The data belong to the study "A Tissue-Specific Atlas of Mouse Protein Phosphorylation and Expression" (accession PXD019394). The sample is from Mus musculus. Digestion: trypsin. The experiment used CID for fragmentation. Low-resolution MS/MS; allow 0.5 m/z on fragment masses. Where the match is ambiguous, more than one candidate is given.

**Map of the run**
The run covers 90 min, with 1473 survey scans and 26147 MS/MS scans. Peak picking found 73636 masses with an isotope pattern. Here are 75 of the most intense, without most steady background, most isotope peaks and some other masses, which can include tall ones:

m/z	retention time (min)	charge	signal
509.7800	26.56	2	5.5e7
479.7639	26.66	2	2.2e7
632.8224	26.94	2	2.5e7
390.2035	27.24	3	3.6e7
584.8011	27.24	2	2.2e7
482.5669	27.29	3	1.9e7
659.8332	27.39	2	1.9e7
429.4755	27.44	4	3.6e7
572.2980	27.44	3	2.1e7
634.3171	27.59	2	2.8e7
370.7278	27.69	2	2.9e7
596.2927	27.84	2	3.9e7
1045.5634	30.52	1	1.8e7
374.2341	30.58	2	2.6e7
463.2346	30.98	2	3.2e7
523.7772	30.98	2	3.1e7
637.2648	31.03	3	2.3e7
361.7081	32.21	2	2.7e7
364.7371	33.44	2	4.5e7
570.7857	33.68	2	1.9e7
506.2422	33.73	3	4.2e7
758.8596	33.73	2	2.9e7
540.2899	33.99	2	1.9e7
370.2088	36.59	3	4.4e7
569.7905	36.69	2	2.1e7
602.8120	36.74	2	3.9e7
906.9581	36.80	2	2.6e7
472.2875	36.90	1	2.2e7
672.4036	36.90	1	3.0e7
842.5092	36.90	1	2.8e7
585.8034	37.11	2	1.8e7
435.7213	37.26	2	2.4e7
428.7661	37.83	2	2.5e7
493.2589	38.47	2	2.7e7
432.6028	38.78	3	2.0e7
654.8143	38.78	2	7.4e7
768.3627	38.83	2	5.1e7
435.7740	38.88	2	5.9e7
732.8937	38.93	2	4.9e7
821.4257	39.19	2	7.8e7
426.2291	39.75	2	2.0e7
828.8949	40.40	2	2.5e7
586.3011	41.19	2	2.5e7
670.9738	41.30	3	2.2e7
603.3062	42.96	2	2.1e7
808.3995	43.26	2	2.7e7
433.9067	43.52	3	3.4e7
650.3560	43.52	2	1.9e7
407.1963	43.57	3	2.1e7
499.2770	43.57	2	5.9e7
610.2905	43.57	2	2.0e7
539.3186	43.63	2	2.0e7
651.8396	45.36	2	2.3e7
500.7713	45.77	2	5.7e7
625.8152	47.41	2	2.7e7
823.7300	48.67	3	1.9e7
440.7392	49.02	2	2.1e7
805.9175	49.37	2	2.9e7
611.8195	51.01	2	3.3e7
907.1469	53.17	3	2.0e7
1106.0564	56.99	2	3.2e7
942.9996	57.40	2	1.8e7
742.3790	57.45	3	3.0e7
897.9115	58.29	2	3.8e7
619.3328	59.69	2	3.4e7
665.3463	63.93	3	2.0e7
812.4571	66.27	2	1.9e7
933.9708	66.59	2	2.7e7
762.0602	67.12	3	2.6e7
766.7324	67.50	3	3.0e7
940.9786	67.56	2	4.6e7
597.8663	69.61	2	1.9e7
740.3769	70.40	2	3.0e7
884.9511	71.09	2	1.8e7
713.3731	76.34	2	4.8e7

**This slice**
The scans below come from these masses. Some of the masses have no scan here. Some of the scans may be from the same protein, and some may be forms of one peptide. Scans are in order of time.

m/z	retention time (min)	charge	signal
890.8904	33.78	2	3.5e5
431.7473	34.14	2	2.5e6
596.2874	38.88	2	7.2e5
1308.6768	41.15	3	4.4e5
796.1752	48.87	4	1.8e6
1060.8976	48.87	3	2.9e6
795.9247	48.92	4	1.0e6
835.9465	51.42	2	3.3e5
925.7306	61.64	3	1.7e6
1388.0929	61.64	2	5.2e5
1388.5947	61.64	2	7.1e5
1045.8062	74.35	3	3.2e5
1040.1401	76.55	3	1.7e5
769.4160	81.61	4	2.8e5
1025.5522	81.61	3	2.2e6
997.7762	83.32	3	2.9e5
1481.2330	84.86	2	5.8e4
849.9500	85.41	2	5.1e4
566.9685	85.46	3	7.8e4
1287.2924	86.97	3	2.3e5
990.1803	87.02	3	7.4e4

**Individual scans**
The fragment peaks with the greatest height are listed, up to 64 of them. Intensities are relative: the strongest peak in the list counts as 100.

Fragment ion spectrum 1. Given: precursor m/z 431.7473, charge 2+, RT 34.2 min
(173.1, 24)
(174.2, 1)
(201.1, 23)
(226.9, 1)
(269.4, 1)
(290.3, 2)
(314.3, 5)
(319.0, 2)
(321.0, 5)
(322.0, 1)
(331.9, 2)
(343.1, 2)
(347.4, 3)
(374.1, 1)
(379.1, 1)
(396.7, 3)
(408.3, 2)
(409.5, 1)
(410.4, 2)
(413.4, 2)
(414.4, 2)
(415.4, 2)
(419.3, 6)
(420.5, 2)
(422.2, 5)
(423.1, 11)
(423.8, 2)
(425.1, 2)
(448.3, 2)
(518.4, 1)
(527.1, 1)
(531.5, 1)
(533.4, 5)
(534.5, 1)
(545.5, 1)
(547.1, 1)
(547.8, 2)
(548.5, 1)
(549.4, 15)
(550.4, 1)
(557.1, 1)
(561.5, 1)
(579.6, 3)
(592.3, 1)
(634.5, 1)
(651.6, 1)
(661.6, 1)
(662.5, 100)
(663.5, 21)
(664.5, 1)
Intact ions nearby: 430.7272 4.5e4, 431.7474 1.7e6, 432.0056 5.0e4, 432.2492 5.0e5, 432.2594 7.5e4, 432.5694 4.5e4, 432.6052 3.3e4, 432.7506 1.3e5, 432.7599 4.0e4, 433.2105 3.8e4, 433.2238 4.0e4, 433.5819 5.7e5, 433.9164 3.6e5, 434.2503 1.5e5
Peak labels: a2 (173.1), b2 (201.1), b3 (314.3), y6++ (331.9), b4 (415.4), parent-H2O++ (423.1), y5 (549.4), y5 13C (550.4), y6 (662.5), y6 13C (663.5)
Rank 1: SIITDSVK (prob. 30%)
Source protein: Importin-9 (Ipo9, Q91YE6), if the peptide is right

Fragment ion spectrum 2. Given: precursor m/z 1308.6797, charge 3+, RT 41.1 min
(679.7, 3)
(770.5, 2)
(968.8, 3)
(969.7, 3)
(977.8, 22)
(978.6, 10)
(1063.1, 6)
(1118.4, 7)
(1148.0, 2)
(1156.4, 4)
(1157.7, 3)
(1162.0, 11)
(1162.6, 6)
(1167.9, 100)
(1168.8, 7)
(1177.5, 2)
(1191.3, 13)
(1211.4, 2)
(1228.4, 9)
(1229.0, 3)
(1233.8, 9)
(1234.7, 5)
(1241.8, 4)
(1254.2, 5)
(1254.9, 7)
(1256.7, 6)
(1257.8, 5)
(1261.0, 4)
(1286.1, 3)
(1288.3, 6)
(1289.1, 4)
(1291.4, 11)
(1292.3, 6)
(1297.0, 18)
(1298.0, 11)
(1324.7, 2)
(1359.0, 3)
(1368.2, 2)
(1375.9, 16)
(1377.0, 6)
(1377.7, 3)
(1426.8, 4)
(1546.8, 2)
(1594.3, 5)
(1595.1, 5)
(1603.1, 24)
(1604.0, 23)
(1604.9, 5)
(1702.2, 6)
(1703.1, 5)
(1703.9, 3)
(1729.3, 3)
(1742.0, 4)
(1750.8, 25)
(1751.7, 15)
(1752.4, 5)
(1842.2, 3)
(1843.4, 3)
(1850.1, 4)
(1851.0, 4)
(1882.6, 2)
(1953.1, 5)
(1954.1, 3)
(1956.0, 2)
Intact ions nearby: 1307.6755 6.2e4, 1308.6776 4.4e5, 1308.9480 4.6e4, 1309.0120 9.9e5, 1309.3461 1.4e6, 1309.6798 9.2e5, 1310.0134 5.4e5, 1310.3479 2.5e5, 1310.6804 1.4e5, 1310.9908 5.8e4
Peak labels: y17++ (977.8), y33+++ (1191.3), y34+++ (1233.8), y10 (1256.7), y10 13C (1257.8), y23++ (1291.4), b13-H2O (1324.7), y25++ (1375.9), y29++ (1603.1), y31++ (1702.2), y32++ (1750.8), y34++ (1850.1), b19-H2O (1953.1)
Rank 1: QPQAPPTPQQTPATQTQGLPTQAQATPQHQQQHLLK (prob. 90%)
Source protein: AP2-associated protein kinase 1 (Aak1, Q3UHJ0)

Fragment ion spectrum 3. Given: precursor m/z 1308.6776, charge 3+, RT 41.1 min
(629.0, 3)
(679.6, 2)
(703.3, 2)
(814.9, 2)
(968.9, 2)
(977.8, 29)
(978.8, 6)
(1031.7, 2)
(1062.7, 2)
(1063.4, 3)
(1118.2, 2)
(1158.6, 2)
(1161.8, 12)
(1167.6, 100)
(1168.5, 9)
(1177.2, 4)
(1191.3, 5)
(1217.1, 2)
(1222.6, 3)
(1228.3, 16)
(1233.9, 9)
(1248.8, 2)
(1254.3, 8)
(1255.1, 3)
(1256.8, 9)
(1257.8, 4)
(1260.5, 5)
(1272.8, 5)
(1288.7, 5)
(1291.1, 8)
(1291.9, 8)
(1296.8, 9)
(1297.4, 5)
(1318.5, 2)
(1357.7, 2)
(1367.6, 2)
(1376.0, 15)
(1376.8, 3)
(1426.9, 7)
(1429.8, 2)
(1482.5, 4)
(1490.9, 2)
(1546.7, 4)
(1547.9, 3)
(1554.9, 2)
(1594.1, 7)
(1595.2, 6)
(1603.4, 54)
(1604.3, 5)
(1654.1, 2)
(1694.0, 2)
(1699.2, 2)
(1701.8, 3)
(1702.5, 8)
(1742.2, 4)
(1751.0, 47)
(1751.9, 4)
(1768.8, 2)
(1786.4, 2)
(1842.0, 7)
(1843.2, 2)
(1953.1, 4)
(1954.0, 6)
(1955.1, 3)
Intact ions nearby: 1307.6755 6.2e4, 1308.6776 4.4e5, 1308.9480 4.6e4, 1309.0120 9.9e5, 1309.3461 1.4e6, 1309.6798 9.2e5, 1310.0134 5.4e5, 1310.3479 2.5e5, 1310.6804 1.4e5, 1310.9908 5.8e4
Same precursor as scan 2 and at about the same time. The peaks in common include that scan's y10, y17++, y25++, y31++ and y34+++.
Peak labels: y10++ (629.0), y11++ (679.6), y17++ (977.8), y8 (1031.7), y19++ (1062.7), y32+++ (1167.6), y21++ (1177.2), y34+++ (1233.9), b24++ (1248.8), y10 (1256.8), y10 13C (1257.8), y11 (1357.7), y25++ (1376.0), y31++ (1701.8), b19-H2O (1953.1), y17 (1954.0), y17 13C (1955.1)
Rank 1: QPQAPPTPQQTPATQTQGLPTQAQATPQHQQQHLLK (prob. 90%)
Source protein: AP2-associated protein kinase 1 (Aak1, Q3UHJ0)

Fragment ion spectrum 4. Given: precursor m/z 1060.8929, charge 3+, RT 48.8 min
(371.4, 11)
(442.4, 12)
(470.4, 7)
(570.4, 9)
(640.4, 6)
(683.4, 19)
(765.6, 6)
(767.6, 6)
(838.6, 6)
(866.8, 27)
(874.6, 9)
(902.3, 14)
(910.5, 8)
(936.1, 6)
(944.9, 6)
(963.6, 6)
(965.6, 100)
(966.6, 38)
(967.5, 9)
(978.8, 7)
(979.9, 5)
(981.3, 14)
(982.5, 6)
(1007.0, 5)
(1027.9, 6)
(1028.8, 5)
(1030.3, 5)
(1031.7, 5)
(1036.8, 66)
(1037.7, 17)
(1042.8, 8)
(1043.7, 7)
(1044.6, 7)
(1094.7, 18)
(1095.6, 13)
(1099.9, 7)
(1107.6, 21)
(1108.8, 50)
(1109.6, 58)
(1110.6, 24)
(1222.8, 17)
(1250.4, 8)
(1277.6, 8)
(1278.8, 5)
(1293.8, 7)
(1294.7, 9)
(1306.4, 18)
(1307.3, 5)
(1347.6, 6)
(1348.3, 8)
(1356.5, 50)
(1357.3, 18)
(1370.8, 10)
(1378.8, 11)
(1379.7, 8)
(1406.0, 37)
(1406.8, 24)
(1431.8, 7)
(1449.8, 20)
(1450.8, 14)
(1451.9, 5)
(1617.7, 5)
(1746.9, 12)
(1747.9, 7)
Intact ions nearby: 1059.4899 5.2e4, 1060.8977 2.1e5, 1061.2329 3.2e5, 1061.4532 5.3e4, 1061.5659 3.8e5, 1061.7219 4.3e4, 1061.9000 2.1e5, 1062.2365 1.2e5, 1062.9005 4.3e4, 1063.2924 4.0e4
Peak labels: y3 or b4 (371.4), y4 or a5 (442.4), b5 (470.4), y5 (570.4), y6 (683.4), y17++ (866.8), y18++ (902.3), b9 (910.5), b10-H2O (963.6), y9 (965.6), y9 13C (966.6), y21++ (1036.8), y10 (1094.7), y10 13C (1095.6), b23++ (1108.8), b11 (1109.6), b11 13C (1110.6), y11 (1222.8), b13 (1277.6), y12 (1293.8), b27++ (1306.4), y27++ (1356.5), b14 (1378.8), b14 13C (1379.7), y28++ or b29++ (1406.0), b15-H2O (1431.8), b15 (1449.8), b15 13C (1450.8)
Rank 1: TAVVVPQSQAQPATAPQAAAAQEPGQIQAPVR (prob. 99%)
Source protein: AP2-associated protein kinase 1 (Aak1, Q3UHJ0)

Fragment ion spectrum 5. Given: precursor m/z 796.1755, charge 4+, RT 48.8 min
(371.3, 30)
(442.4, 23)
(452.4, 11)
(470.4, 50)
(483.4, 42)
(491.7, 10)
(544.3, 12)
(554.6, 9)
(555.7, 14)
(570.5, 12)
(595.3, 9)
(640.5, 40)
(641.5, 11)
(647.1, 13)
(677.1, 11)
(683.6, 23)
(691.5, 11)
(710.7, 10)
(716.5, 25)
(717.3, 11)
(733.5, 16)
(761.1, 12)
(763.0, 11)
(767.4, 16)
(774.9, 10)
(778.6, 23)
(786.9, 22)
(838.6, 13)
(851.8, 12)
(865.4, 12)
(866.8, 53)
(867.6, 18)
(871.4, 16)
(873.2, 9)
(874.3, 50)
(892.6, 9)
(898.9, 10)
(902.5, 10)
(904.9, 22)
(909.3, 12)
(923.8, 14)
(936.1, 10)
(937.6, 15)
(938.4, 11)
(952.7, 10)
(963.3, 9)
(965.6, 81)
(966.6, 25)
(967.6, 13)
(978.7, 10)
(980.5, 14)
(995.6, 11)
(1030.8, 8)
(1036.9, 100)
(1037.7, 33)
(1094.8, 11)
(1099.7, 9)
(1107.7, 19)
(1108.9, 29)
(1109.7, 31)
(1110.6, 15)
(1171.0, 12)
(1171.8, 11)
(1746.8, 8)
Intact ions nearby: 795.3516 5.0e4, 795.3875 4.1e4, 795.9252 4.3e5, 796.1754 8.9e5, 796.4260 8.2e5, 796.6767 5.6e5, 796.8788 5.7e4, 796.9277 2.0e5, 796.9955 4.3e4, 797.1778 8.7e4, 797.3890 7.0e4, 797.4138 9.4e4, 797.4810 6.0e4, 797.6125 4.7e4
Relative to scan 4, this peptide measures about 1.02 Da heavier. The peaks in common include that scan's b11, y5, y6, y9, y10, y17++, y18++ and y21++.
Peak labels: y3 or b4 (371.3), y4 (442.4), b5-H2O (452.4), b5 (470.4), y9++ (483.4), y5 (570.5), y6 (683.6), b17++ (838.6), y17++ (866.8), b18++ (874.3), b9-H2O (892.6), y18++ (902.5), b20-H2O++ (936.1), y9 (965.6), y9 13C (966.6), y21++ (1036.9), y10 (1094.8), b11 (1109.7), b11 13C (1110.6)
Rank 1: TAVVVPQSQAQPATAPQ(+0.98)AAAAQEPGQIQAPVR (prob. 60%); or TAVVVPQSQAQ(+0.98)PATAPQAAAAQEPGQIQAPVR (prob. 10%); or TAVVVPQSQ(+0.98)AQPATAPQAAAAQEPGQIQAPVR (prob. 5%)
Source protein: AP2-associated protein kinase 1 (Aak1, Q3UHJ0), if the peptide is right

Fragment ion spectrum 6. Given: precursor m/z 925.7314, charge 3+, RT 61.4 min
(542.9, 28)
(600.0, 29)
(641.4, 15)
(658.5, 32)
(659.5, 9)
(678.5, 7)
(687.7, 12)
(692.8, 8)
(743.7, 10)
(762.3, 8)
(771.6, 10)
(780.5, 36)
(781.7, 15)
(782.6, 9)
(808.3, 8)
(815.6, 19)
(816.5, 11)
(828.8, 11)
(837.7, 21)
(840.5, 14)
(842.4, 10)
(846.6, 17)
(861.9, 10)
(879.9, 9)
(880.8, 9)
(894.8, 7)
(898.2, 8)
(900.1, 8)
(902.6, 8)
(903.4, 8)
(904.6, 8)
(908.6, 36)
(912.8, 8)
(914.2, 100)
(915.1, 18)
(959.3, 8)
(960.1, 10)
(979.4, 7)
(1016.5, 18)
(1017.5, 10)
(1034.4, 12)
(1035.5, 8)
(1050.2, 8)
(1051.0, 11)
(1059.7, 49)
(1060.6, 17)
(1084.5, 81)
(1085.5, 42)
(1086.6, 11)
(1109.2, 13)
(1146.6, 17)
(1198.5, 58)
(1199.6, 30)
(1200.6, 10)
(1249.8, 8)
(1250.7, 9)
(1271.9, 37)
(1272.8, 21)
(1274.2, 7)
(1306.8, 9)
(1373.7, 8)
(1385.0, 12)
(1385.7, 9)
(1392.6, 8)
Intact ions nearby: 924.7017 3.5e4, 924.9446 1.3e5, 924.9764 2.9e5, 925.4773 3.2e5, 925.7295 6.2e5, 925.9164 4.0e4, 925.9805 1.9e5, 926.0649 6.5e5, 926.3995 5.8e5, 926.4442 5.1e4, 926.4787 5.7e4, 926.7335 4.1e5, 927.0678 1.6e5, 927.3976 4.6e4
Peak labels: y9++ (542.9), y10++ (600.0), b6-NH3 (641.4), b6 (658.5), b6 13C (659.5), y12++ (743.7), b15-H2O++ (780.5), y14++ (815.6), b16-H2O++ (837.7), y7 (840.5), b8-NH3 (842.4), b16++ (846.6), y15++ (879.9), a9 (902.6), y17++ (959.3), y19++ (1059.7), y9 (1084.5), y9 13C (1085.5), y20++ (1109.2), b11 (1146.6), b22++ or y10 (1198.5), b23++ (1271.9), b14-H2O (1373.7)
Rank 1: TSQQNVSNASEGSTWNPFDDDNFSK (prob. 90%)
Source protein: AP2-associated protein kinase 1 (Aak1, Q3UHJ0)

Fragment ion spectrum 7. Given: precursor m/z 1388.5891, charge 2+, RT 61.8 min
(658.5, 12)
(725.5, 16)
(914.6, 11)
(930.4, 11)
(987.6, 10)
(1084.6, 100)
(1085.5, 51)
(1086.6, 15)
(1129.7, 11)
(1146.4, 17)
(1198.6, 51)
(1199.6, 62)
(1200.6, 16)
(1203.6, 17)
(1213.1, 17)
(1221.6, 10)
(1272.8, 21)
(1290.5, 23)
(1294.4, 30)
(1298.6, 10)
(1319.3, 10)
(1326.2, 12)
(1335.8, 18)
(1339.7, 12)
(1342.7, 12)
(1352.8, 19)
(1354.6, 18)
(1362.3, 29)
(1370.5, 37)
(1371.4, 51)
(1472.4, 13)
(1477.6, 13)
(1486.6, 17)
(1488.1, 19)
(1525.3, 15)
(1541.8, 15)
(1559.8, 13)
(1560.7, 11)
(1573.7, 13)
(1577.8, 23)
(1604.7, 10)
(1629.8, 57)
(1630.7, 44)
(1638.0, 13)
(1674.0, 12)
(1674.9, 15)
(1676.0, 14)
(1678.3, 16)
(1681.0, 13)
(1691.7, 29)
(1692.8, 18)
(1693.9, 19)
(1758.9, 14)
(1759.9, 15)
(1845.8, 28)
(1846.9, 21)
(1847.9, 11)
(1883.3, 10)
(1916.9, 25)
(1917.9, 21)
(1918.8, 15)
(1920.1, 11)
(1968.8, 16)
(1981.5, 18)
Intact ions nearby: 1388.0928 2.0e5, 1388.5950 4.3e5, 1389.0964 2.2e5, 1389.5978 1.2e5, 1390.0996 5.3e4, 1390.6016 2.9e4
Peak labels: b6 (658.5), y6 (725.5), y8 (987.6), y9 (1084.6), y9 13C (1085.5), b11-NH3 (1129.7), y10 (1199.6), y10 13C (1200.6), b12 (1203.6), y12 (1486.6), b15-H2O (1559.8), y13 (1573.7), b15 (1577.8), b16-H2O (1674.9), b16-H2O 13C (1676.0), y16 (1846.9), y16 13C (1847.9), y17 (1917.9), y17 13C (1918.8)
Rank 1: TSQQNVSNASEGSTWN(+0.98)PFDDDNFSK (prob. 65%); or TSQQNVSNASEGSTWNPFDDDN(+0.98)FSK (prob. 25%)
Source protein: AP2-associated protein kinase 1 (Aak1, Q3UHJ0)

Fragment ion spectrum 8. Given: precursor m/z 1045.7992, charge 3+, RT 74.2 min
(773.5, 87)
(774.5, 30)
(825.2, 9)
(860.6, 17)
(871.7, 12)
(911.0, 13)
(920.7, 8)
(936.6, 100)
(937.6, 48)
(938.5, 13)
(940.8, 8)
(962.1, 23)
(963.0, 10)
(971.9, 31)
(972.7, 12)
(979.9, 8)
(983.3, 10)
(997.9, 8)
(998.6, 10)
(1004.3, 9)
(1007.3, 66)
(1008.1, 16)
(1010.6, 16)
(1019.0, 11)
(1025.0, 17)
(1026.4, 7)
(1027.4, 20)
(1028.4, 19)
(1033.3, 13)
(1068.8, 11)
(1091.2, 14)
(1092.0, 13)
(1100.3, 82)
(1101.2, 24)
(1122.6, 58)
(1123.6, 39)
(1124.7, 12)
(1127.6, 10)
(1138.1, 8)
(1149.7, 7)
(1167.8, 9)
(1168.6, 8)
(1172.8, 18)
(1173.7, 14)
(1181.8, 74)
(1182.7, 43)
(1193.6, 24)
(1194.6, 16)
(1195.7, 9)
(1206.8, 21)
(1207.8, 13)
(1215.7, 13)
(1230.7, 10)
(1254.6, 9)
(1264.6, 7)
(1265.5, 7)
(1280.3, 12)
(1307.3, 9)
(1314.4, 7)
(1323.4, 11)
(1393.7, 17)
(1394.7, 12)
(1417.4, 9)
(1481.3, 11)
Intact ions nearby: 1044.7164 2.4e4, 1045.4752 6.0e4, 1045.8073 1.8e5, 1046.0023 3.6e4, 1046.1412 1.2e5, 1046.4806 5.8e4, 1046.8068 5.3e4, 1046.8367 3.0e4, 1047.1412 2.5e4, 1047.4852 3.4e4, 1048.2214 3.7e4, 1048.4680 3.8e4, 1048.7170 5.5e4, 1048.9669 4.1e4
Peak labels: y5 (773.5), y5 13C (774.5), y6 or b17++ (936.6), b18++ (971.9), b19-H2O++ (998.6), b19++ (1007.3), b20++ (1100.3), y7 (1122.6), y7 13C (1123.6), b11-H2O (1149.7), y18++ (1167.8), b21++ (1181.8), y8 (1193.6), y8 13C (1194.6), b22++ (1230.7), b12 (1254.6), y9 (1264.6), y10 (1393.7), y10 13C (1394.7), b25++ (1481.3)
Rank 1: KDVSGAM(+15.99)PDSYSPQ(+0.98)YVEAAWYPWWER (prob. 60%); or KDVSGAM(+15.99)PDSYSPQYVEAAWYPWWER selected as M+1 (prob. 25%)
Source protein: Valine--tRNA ligase (Vars1, Q9Z1Q9)

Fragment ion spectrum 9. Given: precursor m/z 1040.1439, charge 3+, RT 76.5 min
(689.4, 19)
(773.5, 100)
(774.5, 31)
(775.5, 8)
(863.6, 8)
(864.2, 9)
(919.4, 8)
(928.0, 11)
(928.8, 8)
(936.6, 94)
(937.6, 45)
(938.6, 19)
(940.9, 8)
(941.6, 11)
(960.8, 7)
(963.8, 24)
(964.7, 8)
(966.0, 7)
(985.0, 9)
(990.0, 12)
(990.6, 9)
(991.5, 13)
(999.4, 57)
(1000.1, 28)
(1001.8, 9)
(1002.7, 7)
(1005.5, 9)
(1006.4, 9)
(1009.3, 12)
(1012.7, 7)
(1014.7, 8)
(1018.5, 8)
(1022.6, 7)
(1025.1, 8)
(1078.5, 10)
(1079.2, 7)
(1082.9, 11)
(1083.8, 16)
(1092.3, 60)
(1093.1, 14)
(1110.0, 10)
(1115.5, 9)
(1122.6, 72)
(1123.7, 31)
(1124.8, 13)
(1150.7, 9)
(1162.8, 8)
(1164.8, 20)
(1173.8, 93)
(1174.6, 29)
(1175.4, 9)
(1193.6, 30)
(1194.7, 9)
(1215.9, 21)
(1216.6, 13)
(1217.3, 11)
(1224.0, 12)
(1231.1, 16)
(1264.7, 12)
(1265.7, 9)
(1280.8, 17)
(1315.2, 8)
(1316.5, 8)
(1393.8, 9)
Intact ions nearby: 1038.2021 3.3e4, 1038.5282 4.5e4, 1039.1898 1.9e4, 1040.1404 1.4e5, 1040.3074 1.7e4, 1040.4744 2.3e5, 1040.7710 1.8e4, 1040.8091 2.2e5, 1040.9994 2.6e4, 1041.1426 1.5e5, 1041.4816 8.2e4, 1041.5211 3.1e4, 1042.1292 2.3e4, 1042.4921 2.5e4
Peak labels: b7 (689.4), y5 (773.5), y5 13C (774.5), b16++ (863.6), b17++ (928.0), y6 (936.6), y6 13C (937.6), y14++ (940.9), b18++ (963.8), b19++ (999.4), b20++ (1092.3), y7 (1122.6), y7 13C (1123.7), b21++ (1173.8), y8 (1193.6), y8 13C (1194.7), y19++ (1215.9), y9 (1264.7), y9 13C (1265.7), b23++ (1315.2), y10 (1393.8)
Rank 1: KDVSGAMPDSYSPQYVEAAWYPWWER (prob. 90%)
Source protein: Valine--tRNA ligase (Vars1, Q9Z1Q9)

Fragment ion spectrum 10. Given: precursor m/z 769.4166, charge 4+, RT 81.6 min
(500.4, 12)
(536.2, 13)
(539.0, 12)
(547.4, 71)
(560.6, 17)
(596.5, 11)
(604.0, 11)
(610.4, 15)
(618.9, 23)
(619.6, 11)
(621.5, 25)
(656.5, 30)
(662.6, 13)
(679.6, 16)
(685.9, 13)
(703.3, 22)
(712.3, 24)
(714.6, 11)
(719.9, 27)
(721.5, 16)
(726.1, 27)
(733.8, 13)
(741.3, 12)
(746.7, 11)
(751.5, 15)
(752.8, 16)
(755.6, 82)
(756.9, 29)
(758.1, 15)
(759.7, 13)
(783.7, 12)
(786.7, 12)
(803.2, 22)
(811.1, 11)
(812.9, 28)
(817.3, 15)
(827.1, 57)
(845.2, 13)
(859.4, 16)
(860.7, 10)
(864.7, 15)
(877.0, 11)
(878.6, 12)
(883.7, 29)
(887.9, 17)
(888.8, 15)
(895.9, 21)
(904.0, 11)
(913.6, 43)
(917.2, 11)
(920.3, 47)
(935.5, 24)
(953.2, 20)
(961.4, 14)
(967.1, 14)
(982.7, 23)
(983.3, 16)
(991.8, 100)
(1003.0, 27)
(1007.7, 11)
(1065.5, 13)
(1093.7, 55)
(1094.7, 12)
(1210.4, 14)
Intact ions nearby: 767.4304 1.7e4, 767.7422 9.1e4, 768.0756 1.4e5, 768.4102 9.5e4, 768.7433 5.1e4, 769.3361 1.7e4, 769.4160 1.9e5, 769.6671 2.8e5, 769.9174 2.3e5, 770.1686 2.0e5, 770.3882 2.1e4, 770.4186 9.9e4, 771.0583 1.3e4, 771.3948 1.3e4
Peak labels: y10++ (547.4), y6 or b7 (656.5), b14++ (662.6), y7 or b16++ (755.6), y15++ (827.1), y8 (883.7), b10 (913.6), y17++ (920.3), a11 or b20-H2O++ (982.7), b20++ (991.8), y10 (1093.7), y10 13C (1094.7), y23++ or b24++ (1210.4)
Rank 1: KGGQAVDSGIPLLSVSDPFIPLQVPDAPEK (prob. 90%)
Source protein: AP2-associated protein kinase 1 (Aak1, Q3UHJ0)

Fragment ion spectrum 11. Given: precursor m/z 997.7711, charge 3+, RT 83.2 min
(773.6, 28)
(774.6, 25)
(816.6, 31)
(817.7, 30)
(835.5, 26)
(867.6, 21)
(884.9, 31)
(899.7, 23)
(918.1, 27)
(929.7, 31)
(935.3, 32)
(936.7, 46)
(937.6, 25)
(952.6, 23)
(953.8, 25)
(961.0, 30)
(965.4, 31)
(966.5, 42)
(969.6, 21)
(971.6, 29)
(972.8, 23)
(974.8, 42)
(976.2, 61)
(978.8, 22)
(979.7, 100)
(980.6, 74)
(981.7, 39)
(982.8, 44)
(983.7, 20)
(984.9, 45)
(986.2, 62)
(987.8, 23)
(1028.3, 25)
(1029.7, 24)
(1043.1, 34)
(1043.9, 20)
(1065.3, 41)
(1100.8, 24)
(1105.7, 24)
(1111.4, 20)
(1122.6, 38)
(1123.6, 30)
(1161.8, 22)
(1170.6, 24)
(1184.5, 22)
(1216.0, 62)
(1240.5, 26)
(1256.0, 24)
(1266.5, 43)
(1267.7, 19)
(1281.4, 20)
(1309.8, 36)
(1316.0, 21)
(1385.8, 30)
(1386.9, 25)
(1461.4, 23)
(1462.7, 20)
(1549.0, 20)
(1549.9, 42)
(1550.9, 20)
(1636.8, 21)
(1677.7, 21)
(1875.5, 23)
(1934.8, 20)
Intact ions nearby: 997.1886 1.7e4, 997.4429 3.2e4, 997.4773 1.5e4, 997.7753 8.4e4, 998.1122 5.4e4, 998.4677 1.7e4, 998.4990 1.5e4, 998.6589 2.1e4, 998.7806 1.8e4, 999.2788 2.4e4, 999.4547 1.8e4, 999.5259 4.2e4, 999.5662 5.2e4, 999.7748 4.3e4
Compared with scan 9, the neutral mass is about 127.12 Da lighter. The peaks in common include that scan's y5, y6, y7 and y19++. Shifted by that mass, divided by the ion's charge: that scan's b20++ to 1028.3 (b19++ here).
Peak labels: y5 (773.6), b17++ (899.7), b18++ (935.3), y6 (936.7), y6 13C (937.6), y15++ (984.9), b19++ (1028.3), y7 (1122.6), y7 13C (1123.6), y19++ (1216.0)
Rank 1: DVSGAMPDSYSPQ(+0.98)YVEAAWYPWWER (prob. 60%)
Source protein: Valine--tRNA ligase (Vars1, Q9Z1Q9), if the peptide is right

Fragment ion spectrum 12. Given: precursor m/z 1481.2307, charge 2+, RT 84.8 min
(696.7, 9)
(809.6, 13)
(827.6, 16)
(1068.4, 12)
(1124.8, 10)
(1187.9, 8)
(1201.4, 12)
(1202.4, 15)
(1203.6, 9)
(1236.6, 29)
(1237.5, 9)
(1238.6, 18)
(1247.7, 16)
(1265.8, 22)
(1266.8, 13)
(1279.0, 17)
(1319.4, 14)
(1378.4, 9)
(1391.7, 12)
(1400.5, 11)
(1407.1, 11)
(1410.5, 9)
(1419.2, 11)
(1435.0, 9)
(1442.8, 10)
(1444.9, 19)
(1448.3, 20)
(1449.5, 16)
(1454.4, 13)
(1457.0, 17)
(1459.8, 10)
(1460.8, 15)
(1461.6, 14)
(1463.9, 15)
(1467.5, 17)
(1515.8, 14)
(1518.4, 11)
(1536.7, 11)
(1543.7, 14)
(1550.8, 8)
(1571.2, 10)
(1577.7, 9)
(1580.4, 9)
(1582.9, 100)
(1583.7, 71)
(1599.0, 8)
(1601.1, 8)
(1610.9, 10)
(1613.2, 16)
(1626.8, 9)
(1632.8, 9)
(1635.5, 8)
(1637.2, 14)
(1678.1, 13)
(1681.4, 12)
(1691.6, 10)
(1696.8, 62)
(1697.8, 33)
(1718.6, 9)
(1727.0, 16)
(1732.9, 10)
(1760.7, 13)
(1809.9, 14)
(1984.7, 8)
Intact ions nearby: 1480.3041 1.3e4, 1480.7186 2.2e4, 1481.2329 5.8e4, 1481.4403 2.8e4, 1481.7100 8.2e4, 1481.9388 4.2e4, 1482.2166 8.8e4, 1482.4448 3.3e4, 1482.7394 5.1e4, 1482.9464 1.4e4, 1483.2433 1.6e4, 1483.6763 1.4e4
Peak labels: b8-H2O (809.6), b8 (827.6), y20++ (1068.4), a11 or y21++ (1124.8), y12 (1236.6), y12 13C (1237.5), b12-H2O (1247.7), b12 (1265.8), b12 13C (1266.8), a15 or y15-NH3 (1582.9), b15 (1610.9), y16 (1696.8), y16 13C (1697.8), y17 (1809.9)
Rank 1: SPDTSLLLPDLLPM(+15.99)TDPFGSTSDAVIDK (prob. 90%)
Source protein: AP2-associated protein kinase 1 (Aak1, Q3UHJ0)

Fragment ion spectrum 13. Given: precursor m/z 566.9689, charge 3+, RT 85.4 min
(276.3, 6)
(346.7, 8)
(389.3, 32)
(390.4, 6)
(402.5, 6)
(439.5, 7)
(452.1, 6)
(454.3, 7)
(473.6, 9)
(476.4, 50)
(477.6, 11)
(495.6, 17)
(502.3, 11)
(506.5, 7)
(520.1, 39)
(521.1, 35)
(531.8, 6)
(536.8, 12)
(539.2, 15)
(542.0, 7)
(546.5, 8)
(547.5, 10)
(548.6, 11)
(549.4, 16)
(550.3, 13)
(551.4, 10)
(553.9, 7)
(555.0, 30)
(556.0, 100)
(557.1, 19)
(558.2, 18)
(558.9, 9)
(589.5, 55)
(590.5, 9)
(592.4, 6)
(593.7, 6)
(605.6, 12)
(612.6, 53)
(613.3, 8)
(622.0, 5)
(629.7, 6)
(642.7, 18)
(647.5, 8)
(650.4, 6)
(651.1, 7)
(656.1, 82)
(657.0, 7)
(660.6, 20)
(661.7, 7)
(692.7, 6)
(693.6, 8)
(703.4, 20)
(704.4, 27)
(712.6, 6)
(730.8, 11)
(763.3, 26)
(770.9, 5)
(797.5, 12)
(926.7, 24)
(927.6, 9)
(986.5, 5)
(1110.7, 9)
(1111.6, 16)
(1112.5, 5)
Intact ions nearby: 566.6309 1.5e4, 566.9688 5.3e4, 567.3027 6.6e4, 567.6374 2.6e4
Peak labels: y2 (276.3), y3 (389.3), y8++ (452.1), y4 (476.4), b10++ (520.1), b11++ (556.0), y5 (589.5), y5 13C (590.5), b12++ (612.6), b6 (613.3), b13++ (656.1), y6 (660.6), y6 13C (661.7), b14-H2O++ (703.4), b14++ (712.6), b15++ (763.3), b8 (797.5), b9 (926.7), b9 13C (927.6), b11 (1110.7)
Rank 1: DPEAEAALELALSITR (prob. 99%)
Source protein: Valine--tRNA ligase (Vars1, Q9Z1Q9)

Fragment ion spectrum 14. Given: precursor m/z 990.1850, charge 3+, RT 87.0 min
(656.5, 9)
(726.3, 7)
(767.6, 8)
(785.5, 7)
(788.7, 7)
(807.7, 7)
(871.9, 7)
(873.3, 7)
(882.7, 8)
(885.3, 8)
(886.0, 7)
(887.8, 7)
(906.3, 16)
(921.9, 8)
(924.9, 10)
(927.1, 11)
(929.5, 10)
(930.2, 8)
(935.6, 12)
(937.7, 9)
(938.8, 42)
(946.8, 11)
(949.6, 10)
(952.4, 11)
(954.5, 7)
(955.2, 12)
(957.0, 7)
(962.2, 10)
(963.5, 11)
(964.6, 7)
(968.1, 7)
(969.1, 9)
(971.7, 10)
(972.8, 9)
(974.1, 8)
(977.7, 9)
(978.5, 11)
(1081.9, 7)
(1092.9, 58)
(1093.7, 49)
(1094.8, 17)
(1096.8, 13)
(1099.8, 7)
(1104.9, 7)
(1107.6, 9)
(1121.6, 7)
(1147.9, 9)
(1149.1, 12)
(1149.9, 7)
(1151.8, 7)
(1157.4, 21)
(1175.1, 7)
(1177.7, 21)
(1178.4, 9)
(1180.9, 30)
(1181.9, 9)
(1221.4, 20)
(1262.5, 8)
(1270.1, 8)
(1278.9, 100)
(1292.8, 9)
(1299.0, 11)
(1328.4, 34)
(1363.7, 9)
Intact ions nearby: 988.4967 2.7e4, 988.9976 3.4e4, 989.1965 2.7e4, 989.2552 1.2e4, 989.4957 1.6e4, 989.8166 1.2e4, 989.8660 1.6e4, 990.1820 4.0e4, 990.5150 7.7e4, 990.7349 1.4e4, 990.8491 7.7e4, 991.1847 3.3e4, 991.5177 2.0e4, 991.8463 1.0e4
Peak labels: y6 (656.5), b19++ (938.8), y20++ (1092.9), b22++ (1107.6), y21++ (1149.1), b23++ (1157.4), y22++ or b13-H2O (1177.7), y23++ (1221.4), y24++ (1278.9), b26++ (1299.0), y25++ (1328.4), y26++ or b15-H2O (1363.7)
Rank 1: GGQAVDSGIPLLSVSDPFIPLQVPDAPEK with a sodium ion in place of a proton (+21.982 Da); the site is not settled (prob. 40%)
Source protein: AP2-associated protein kinase 1 (Aak1, Q3UHJ0), if the peptide is right

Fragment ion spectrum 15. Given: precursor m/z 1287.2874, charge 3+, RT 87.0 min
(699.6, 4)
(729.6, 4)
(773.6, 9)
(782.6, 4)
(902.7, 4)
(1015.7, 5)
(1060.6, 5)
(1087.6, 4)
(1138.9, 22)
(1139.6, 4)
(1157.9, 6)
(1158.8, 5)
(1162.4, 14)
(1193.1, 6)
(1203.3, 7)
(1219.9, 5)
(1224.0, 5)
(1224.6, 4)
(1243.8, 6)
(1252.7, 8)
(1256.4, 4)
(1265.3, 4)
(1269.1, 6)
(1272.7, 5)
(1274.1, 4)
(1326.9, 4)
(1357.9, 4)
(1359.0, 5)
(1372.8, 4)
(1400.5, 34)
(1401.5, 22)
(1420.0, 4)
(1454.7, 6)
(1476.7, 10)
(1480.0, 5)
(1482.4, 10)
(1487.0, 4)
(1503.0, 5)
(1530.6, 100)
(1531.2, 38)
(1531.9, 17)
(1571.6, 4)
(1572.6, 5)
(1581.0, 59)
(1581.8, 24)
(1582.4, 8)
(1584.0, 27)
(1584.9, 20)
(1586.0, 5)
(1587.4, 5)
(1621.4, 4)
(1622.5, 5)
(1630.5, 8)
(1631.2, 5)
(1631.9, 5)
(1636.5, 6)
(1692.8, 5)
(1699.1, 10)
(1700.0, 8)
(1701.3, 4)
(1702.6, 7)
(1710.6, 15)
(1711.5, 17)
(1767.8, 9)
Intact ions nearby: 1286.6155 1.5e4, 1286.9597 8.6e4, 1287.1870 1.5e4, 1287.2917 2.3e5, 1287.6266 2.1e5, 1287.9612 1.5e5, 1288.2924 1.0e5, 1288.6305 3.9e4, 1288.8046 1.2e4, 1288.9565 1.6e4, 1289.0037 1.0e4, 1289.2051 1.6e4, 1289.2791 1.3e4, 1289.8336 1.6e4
Peak labels: none made
Rank 1: not identified

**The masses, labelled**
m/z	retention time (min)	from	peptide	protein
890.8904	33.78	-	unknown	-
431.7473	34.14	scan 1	SIITDSVK (only a guess)	Ipo9, if the peptide is right
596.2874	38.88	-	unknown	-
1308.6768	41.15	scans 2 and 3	QPQAPPTPQQTPATQTQGLPTQAQATPQHQQQHLLK	Aak1
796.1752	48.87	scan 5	TAVVVPQSQAQPATAPQ(+0.98)AAAAQEPGQIQAPVR (uncertain)	Aak1, if the peptide is right
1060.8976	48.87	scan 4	TAVVVPQSQAQPATAPQAAAAQEPGQIQAPVR	Aak1
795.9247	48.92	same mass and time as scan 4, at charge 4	TAVVVPQSQAQPATAPQAAAAQEPGQIQAPVR	Aak1
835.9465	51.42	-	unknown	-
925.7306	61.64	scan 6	TSQQNVSNASEGSTWNPFDDDNFSK	Aak1
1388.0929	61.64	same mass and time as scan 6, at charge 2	TSQQNVSNASEGSTWNPFDDDNFSK	Aak1
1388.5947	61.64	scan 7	TSQQNVSNASEGSTWN(+0.98)PFDDDNFSK (site uncertain)	Aak1
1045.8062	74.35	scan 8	KDVSGAM(+15.99)PDSYSPQ(+0.98)YVEAAWYPWWER (uncertain)	Vars1
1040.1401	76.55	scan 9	KDVSGAMPDSYSPQYVEAAWYPWWER	Vars1
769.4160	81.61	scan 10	KGGQAVDSGIPLLSVSDPFIPLQVPDAPEK	Aak1
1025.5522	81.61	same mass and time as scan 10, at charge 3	KGGQAVDSGIPLLSVSDPFIPLQVPDAPEK	Aak1
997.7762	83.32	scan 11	DVSGAMPDSYSPQ(+0.98)YVEAAWYPWWER (uncertain)	Vars1, if the peptide is right
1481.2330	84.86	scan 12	SPDTSLLLPDLLPM(+15.99)TDPFGSTSDAVIDK	Aak1
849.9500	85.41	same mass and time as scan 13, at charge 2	DPEAEAALELALSITR	Vars1
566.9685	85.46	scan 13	DPEAEAALELALSITR	Vars1
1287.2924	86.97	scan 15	unknown	-
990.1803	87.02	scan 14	GGQAVDSGIPLLSVSDPFIPLQVPDAPEK plus a sodium ion in place of a proton (+21.982 Da), site not determined (only a guess)	Aak1, if the peptide is right

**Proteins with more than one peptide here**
- Scans 2, 3, 4, 6, 7, 10 and 12: 5 peptides of AP2-associated protein kinase 1 (Aak1, Q3UHJ0). These scans cover residues 435-470, 565-596, 679-703, 759-788 and 795-822 of its 959 residues. Scans 5 and 14 may belong here too.
- Scans 8, 9 and 13: 2 peptides of Valine--tRNA ligase (Vars1, Q9Z1Q9). These scans cover residues 289-314 and 1100-1115 of its 1263 residues. Scan 11 may belong here too.